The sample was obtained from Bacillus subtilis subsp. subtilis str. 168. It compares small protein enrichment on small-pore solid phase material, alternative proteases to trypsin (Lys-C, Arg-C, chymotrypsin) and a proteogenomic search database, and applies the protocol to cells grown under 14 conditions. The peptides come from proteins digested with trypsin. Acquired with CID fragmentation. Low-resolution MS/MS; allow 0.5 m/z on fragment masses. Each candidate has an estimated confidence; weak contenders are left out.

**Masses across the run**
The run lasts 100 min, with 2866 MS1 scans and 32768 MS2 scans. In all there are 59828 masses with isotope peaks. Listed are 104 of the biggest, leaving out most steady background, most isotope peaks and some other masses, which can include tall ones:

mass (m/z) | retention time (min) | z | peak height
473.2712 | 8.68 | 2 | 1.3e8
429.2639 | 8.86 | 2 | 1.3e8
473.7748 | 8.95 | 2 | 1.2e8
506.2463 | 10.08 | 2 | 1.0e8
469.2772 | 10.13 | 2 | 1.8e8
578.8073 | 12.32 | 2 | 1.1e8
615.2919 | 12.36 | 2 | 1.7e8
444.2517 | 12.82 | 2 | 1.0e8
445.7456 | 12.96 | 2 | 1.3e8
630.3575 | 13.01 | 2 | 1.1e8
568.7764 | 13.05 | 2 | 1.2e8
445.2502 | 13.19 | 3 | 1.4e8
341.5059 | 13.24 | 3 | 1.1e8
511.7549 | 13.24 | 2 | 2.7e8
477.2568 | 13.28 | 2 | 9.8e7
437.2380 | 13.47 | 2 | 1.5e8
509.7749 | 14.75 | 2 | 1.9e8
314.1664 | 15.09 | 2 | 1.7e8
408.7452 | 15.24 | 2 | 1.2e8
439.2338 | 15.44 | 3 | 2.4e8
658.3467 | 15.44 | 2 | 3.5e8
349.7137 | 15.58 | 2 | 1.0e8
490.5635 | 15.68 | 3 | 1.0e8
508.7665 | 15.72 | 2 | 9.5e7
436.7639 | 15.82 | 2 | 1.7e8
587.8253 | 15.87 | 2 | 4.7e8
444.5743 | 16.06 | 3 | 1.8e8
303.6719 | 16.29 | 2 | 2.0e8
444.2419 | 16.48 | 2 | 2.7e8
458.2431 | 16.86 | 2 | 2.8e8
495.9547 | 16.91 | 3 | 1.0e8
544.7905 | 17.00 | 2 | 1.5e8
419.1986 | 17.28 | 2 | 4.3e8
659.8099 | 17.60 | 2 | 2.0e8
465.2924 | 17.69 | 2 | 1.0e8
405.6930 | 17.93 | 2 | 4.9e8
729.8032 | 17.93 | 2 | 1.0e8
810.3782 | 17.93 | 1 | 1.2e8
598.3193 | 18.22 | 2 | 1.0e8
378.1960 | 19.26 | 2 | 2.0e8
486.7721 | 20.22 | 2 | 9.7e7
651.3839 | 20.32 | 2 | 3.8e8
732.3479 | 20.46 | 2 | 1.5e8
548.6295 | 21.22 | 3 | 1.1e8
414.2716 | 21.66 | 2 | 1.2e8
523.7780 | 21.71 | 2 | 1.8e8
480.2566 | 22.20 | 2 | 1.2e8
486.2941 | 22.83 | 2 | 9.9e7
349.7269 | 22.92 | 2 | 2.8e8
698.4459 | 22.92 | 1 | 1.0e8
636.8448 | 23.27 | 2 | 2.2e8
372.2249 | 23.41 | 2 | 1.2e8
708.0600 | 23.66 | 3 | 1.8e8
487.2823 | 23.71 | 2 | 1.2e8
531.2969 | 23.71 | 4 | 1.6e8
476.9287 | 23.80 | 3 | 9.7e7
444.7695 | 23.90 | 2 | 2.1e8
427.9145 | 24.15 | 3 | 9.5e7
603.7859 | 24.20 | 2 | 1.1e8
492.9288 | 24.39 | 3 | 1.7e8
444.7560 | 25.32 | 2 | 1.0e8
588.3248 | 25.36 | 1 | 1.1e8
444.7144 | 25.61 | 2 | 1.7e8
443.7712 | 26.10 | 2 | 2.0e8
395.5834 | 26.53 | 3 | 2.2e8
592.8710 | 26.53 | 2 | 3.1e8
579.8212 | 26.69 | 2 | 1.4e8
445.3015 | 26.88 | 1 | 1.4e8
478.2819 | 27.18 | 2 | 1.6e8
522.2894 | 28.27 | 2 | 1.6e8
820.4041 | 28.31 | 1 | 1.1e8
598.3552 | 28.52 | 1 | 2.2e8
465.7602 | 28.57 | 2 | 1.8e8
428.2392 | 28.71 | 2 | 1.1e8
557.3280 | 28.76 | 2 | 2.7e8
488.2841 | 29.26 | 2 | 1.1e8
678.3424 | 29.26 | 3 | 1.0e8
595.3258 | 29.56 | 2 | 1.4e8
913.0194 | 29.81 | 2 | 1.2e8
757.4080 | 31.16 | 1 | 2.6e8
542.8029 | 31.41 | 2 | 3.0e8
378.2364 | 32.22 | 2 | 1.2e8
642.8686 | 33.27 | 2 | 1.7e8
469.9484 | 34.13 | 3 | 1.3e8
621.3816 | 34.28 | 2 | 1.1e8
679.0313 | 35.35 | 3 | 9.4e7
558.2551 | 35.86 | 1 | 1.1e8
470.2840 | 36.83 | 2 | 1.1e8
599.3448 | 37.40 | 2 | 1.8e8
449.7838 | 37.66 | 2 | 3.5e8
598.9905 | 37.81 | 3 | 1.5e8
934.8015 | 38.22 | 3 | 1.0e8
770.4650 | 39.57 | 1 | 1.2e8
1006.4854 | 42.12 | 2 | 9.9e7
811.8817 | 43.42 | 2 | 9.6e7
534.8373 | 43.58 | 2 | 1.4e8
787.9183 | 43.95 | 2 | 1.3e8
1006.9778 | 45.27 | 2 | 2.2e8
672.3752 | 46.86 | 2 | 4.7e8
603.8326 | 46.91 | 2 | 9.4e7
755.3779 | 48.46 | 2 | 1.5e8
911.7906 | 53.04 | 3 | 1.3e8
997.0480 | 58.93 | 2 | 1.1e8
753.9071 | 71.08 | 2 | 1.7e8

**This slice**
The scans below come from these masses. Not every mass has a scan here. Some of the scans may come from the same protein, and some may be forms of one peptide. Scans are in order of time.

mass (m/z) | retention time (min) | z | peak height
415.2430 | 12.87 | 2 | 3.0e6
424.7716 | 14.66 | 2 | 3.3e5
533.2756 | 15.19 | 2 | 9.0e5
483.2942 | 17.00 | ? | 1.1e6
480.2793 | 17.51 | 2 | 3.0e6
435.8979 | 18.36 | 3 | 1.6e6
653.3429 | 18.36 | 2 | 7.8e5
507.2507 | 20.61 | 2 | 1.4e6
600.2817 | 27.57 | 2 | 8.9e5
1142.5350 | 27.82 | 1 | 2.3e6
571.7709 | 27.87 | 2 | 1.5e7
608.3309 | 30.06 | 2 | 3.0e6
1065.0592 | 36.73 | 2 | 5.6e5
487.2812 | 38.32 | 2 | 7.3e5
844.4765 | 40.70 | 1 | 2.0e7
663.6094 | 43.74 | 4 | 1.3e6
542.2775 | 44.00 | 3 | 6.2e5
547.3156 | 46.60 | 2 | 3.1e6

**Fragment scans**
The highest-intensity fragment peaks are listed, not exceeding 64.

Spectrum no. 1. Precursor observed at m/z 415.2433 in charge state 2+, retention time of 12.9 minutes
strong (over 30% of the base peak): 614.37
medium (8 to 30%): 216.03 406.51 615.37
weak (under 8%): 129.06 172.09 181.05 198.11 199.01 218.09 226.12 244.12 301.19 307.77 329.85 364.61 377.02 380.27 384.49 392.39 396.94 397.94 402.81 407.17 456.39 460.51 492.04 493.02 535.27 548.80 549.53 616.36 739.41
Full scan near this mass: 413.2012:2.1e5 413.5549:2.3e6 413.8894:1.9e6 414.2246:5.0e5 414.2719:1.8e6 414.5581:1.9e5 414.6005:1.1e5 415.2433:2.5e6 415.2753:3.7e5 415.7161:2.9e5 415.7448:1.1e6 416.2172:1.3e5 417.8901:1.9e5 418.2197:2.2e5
Assignments:
  614.37 y_6
  307.77 y_6^2
  216.03 b_2
  129.06 y_1-18
  199.01 b_2-17
  406.51 prec-18^2
  615.37 y_6 iso1
Proposed sequence: TNPSLVAK, probability 0.60; else something unlisted, probability 0.40

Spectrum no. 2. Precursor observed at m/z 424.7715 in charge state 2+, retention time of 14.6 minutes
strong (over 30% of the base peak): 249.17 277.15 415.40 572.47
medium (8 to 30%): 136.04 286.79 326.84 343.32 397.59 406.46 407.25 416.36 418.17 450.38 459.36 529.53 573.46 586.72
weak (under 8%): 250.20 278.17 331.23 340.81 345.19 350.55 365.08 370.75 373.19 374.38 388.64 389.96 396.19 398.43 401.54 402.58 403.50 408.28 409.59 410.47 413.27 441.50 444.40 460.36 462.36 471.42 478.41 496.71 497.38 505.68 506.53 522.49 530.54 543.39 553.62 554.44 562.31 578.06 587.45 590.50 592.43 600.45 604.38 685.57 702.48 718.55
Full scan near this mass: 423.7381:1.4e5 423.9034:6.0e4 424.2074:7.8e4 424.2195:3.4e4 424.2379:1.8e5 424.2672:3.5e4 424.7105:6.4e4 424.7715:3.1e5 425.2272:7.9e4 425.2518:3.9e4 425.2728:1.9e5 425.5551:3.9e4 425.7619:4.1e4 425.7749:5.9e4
Assignments:
  459.36 y_4
  572.47 y_5
  286.79 y_5^2
  343.32 y_6^2
  277.15 b_2
  702.48 b_6
  249.17 a_2
  415.40 prec-18^2
  460.36 y_4 iso1
  573.46 y_5 iso1
Proposed sequence: YLIGRVK, probability 0.95

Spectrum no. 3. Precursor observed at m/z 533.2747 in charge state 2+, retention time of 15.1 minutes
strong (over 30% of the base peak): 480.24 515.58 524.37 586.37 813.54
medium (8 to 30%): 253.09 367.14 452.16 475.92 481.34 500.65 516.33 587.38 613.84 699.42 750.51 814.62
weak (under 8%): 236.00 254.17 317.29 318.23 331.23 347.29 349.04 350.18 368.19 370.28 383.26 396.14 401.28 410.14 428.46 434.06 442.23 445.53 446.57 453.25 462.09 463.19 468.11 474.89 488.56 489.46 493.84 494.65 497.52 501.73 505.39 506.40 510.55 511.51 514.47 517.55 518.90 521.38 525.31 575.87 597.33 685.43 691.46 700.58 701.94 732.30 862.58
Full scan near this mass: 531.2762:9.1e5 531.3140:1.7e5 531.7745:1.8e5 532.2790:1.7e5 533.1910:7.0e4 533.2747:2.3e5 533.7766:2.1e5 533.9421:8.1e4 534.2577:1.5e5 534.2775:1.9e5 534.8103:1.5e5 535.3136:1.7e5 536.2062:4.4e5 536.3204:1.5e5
Assignments:
  586.37 y_5
  699.42 y_6
  813.54 y_7
  475.92 y_8^2
  253.09 b_2
  367.14 b_3
  480.24 b_4
  370.28 y_3-18
  349.04 b_3-18
  524.37 prec-18^2
  368.19 b_3 iso1
  481.34 b_4 iso1
  587.38 y_5 iso1
  700.58 y_6 iso1
  814.62 y_7 iso1
Proposed sequence: DHNIPTVNR, probability 0.99

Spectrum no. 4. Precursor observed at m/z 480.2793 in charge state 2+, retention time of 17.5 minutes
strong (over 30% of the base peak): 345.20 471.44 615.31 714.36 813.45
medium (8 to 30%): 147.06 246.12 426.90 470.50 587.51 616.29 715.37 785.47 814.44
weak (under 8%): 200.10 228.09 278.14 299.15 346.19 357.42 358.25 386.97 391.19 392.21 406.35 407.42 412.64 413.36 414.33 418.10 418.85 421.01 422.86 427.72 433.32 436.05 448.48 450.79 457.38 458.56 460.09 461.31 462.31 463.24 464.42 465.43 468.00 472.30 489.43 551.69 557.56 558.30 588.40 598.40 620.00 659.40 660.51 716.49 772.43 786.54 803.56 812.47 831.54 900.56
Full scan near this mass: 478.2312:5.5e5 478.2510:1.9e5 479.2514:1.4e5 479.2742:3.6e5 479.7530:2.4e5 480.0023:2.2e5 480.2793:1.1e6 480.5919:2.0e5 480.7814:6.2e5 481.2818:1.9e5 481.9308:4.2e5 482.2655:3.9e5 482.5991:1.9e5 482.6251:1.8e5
Assignments:
  147.06 y_1
  246.12 y_2
  345.20 y_3
  615.31 b_5
  714.36 b_6
  813.45 b_7
  785.47 a_7 or y_7-18
  471.44 prec-18^2
  616.29 b_5 iso1
  715.37 b_6 iso1
  814.44 b_7 iso1
Proposed sequence: REITDVVK, probability 0.98

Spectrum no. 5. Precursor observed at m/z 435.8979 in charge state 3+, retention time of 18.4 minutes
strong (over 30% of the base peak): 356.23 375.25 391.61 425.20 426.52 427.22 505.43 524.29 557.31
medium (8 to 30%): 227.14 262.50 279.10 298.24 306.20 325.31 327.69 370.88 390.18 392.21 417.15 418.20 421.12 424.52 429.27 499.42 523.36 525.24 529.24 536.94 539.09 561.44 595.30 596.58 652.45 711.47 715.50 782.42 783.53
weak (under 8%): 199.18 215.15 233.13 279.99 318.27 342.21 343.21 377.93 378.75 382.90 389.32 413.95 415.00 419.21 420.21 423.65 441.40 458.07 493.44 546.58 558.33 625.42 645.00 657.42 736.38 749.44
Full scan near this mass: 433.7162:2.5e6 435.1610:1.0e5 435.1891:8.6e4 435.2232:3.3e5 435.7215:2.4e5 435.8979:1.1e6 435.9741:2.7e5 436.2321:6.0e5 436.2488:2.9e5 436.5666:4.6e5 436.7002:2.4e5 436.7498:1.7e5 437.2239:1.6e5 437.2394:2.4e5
Assignments:
  425.20 y_3
  524.29 y_4
  595.30 y_5
  298.24 y_5^2
  652.45 y_6
  749.44 y_7
  375.25 y_7^2
  561.44 y_10^2
  557.31 b_5
  279.10 b_5^2
  327.69 b_6^2
  711.47 b_7
  356.23 b_7^2
  782.42 b_8
  391.61 b_8^2
  441.40 b_9^2
  525.24 y_4 iso1
  558.33 b_5 iso1
  783.53 b_8 iso1
Proposed sequence: ALRTDPGAVYDK, probability 0.99

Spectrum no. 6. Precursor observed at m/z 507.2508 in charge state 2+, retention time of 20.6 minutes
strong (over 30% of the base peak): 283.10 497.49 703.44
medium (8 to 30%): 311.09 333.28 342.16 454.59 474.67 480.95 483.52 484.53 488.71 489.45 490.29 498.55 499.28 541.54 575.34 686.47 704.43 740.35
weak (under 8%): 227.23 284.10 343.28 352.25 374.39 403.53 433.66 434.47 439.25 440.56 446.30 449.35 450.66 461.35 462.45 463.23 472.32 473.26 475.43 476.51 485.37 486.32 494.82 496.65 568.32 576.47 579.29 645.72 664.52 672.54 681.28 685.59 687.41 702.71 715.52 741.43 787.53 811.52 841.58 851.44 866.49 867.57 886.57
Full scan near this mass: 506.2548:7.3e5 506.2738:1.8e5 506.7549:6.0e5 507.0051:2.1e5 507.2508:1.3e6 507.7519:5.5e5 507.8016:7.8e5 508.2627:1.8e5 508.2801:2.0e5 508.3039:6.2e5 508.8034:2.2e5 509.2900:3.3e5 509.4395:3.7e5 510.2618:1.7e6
Assignments:
  333.28 y_3
  446.30 y_4
  575.34 y_5
  703.44 y_6
  352.25 y_6^2
  866.49 y_7
  311.09 b_2
  439.25 b_3
  568.32 b_4
  681.28 b_5
  686.47 y_6-17
  283.10 a_2
  576.47 y_5 iso1
  687.41 y_6-17 iso1
  704.43 y_6 iso1
Proposed sequence: FYQEIGEK, probability 0.99

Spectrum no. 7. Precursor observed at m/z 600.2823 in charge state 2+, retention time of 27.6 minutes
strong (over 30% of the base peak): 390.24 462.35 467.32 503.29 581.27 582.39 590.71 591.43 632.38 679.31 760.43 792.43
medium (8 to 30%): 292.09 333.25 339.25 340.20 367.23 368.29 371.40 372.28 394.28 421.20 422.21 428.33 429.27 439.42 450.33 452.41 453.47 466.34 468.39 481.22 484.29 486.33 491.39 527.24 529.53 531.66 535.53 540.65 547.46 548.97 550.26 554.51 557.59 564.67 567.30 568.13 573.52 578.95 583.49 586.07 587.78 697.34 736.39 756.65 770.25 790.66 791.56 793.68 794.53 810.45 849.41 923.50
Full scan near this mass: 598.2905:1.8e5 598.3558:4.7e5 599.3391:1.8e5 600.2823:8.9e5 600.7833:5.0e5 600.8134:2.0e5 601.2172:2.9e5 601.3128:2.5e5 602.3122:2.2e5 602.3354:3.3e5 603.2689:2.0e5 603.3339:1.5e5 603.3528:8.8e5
Assignments:
  333.25 y_2
  390.24 y_3
  503.29 y_4
  632.38 y_5
  760.43 y_6
  923.50 y_7
  462.35 y_7^2
  697.34 b_5
  810.45 b_6
  486.33 y_4-17
  422.21 b_3-18
  550.26 b_4-18
  679.31 b_5-18
  792.43 b_6-18
  849.41 b_7-18
  591.43 prec-18^2
Proposed sequence: EFYQEIGE(cam)K, probability 0.75; else something unlisted, probability 0.25

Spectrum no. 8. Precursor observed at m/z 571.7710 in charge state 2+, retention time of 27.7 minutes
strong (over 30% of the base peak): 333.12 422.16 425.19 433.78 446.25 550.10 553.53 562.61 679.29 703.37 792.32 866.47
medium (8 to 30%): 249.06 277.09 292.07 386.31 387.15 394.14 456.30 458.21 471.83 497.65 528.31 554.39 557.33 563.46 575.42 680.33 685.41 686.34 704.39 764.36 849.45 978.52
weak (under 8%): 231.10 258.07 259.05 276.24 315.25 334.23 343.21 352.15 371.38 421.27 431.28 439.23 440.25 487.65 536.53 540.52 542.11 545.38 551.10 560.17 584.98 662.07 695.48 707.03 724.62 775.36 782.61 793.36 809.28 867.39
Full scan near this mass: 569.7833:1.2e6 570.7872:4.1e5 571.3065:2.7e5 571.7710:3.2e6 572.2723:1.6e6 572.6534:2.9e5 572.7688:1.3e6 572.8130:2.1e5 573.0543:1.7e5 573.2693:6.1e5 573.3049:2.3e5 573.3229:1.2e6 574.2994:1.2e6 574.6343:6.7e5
Compared with scan 6, this peptide measures about 129.04 Da heavier. Shared peaks include scan 6's y_3, y_4, y_5, y_6, y_6^2 and y_7.
Assignments:
  276.24 y_2
  333.12 y_3
  446.25 y_4
  575.42 y_5
  703.37 y_6
  352.15 y_6^2
  866.47 y_7
  433.78 y_7^2
  277.09 b_2
  258.07 y_2-18
  315.25 y_3-18
  557.33 y_5-18
  685.41 y_6-18
  686.34 y_6-17
  422.16 b_3-18
  679.29 b_5-18
  792.32 b_6-18
  978.52 b_8-18
  249.06 a_2
  849.45 b_7-18 or y_7-17
  562.61 prec-18^2
  704.39 y_6 iso1
Proposed sequence: EFYQEIGEK, probability 0.99

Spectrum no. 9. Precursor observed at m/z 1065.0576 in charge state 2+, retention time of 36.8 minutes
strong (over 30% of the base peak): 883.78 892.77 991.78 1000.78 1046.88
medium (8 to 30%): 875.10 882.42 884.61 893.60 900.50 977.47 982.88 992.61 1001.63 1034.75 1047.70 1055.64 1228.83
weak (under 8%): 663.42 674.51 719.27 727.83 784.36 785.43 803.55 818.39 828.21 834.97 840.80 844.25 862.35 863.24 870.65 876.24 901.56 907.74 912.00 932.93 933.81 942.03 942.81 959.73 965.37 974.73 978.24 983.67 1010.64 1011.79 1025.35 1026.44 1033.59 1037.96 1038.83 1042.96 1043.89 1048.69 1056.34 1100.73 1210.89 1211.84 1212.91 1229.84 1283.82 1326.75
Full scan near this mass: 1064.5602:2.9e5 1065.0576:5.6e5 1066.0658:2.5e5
Assignments:
  674.51 y_6
  803.55 y_7
  959.73 y_8
  1228.83 y_10
  900.50 b_8
  892.77 b_15^2
  991.78 b_17^2
  1210.89 y_10-18
  1211.84 y_10-17
  882.42 b_8-18
  901.56 b_8 iso1
  1212.91 y_10-17 iso1
  1229.84 y_10 iso1
Proposed sequence: EANVSFHDRLREITDVVK as its M+1 isotope, probability 0.98

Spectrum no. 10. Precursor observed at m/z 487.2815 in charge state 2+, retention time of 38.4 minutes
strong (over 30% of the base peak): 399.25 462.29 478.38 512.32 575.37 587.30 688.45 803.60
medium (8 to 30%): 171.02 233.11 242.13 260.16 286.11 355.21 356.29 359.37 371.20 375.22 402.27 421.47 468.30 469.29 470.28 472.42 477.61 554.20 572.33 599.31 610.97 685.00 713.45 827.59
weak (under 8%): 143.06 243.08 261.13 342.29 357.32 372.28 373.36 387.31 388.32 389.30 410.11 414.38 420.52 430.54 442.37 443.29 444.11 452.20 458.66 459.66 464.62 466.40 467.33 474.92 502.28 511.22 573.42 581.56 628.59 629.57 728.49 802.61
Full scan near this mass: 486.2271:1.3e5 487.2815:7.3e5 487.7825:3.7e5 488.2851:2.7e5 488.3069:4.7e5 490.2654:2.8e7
Assignments:
  375.22 y_3
  462.29 y_4
  575.37 y_5
  688.45 y_6
  803.60 y_7
  402.27 y_7^2
  171.02 b_2
  286.11 b_3
  399.25 b_4
  512.32 b_5
  599.31 b_6
  728.49 b_7
  827.59 b_8
  143.06 a_2
  371.20 a_4
  478.38 prec-18^2
Proposed sequence: GLDLISEVK, probability 0.99

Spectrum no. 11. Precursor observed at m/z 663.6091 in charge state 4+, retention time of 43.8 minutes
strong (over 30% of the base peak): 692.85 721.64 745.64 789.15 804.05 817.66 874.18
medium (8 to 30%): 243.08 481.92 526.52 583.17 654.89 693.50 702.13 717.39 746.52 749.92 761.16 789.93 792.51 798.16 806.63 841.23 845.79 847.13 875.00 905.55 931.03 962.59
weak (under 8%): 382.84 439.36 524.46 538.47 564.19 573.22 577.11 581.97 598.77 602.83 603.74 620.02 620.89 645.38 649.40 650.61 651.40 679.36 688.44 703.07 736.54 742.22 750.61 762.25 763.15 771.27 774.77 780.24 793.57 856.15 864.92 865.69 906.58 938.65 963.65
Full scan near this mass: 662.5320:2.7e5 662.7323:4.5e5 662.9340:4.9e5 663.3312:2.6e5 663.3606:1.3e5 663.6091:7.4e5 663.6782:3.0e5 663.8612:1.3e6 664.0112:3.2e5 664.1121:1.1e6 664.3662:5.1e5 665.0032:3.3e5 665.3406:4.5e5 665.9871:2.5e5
Assignments:
  806.63 y_7
  702.13 y_13^2
  745.64 y_14^2
  789.15 y_15^2
  526.52 y_15^3
  845.79 y_16^2
  874.18 y_17^2
  583.17 y_17^3
  761.16 y_22^3
  804.05 y_23^3
  847.13 y_24^3
  243.08 b_2
  679.36 b_6
  792.51 b_7
  905.55 b_8
  962.59 b_9
  481.92 b_9^2
  906.58 b_8 iso1
  963.65 b_9 iso1
Proposed sequence: IEEGHLLIGLSSSGLHSN(deam)GFSLVRK, probability 0.85; else something unlisted, probability 0.15

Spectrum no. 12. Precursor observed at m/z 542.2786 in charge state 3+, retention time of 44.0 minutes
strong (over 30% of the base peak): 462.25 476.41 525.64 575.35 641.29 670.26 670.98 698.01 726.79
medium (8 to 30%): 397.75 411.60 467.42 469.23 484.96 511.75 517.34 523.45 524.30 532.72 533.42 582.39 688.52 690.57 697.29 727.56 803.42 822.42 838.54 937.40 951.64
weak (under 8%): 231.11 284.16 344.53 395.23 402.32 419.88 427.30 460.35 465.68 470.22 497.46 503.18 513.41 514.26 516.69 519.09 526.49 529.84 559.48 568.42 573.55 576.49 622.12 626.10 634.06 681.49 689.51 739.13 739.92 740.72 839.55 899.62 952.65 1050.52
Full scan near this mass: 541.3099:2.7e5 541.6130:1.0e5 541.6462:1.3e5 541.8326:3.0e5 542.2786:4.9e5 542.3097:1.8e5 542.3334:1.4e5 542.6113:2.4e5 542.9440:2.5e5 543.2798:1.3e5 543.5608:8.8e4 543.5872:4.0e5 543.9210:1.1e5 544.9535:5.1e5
Against scan 10, this peptide measures about 651.27 Da heavier. Recurring here: scan 10's y_4, y_5, y_6, y_7 and y_7^2. Moved by the same mass: that scan's b_2 to 822.42 (b_8 here), b_3 to 937.40 (b_9 here), b_4 to 1050.52 (b_10 here).
Assignments:
  462.25 y_4
  575.35 y_5
  688.52 y_6
  803.42 y_7
  402.32 y_7^2
  641.29 y_12^2
  698.01 y_13^2
  231.11 b_2
  822.42 b_8
  411.60 b_8^2
  937.40 b_9
  469.23 b_9^2
  1050.52 b_10
  525.64 b_10^2
  582.39 b_11^2
  690.57 b_13^2
  739.92 b_14^2
  576.49 y_5 iso1
  689.51 y_6 iso1
Proposed sequence: DDIGHNGLDLISEVK, probability 0.99

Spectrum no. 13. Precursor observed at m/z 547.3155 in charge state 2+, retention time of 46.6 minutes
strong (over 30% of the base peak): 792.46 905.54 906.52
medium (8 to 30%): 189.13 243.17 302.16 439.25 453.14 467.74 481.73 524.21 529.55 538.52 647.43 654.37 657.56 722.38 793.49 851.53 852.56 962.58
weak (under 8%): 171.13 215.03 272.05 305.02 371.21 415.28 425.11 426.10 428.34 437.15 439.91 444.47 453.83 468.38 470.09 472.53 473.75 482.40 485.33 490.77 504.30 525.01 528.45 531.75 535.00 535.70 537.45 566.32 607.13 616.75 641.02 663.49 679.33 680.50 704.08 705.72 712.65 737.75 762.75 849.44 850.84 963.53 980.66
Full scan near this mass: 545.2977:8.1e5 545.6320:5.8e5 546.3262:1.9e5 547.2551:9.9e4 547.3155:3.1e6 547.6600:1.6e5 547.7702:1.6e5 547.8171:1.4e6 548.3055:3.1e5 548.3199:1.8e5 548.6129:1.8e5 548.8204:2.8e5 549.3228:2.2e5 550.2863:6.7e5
Against scan 11, the neutral mass is about 1557.79 Da lighter. The peaks in common include scan 11's b_2, b_6, b_7, b_8 and b_9.
Assignments:
  189.13 y_2
  302.16 y_3
  415.28 y_4
  528.45 y_5
  722.38 y_7
  851.53 y_8
  980.66 y_9
  490.77 y_9^2
  243.17 b_2
  566.32 b_5
  679.33 b_6
  792.46 b_7
  905.54 b_8
  962.58 b_9
  171.13 y_2-18
  647.43 y_6-18
  481.73 b_9^2 or y_9-18^2
  538.52 prec-18^2
  680.50 b_6 iso1
  793.49 b_7 iso1
  852.56 y_8 iso1
  906.52 b_8 iso1
  963.53 b_9 iso1
Proposed sequence: IEEGHLLIGL, probability 0.99

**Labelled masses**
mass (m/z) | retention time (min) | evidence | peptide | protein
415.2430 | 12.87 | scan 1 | TNPSLVAK (uncertain) | tal, if the peptide is right
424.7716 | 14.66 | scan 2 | YLIGRVK | purM
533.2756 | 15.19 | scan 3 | DHNIPTVNR | leuC
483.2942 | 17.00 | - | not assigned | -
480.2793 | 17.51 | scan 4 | REITDVVK | tal
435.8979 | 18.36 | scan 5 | ALRTDPGAVYDK | leuC
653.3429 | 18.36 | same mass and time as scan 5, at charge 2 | ALRTDPGAVYDK | leuC
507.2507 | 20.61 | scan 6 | FYQEIGEK | gsiB
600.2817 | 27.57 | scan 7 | EFYQEIGE(cam)K (uncertain) | gsiB, if the peptide is right
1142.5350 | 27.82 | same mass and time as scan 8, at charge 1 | EFYQEIGEK | gsiB
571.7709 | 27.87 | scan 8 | EFYQEIGEK | gsiB
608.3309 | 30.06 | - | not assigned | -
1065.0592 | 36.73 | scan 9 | EANVSFHDRLREITDVVK as its M+1 isotope | tal
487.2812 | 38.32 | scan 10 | GLDLISEVK | tal
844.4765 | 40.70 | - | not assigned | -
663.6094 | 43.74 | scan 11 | IEEGHLLIGLSSSGLHSN(deam)GFSLVRK | purM
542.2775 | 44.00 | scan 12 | DDIGHNGLDLISEVK | tal
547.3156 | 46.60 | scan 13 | IEEGHLLIGL | purM

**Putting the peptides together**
- Scans 2, 11 and 13: 3 peptides of Phosphoribosylformylglycinamidine cyclo-ligase (purM, P12043). These scans cover residues 172-196 and 327-333 of its 346 residues.
- Scans 3 and 5: 2 peptides of 3-isopropylmalate dehydratase large subunit (leuC, P80858). These scans cover residues 63-71 and 264-275 of its 472 residues.
- Scans 4, 9, 10 and 12: 4 peptides of Transaldolase (tal, P19669). These scans cover residues 35-52 and 135-149 of its 212 residues. Scan 1 may belong here too.
- Scans 6 and 8: 2 peptides of Glucose starvation-inducible protein B (gsiB, P26907). These scans cover residues 47-55 of its 123 residues. Scan 7 may belong here too.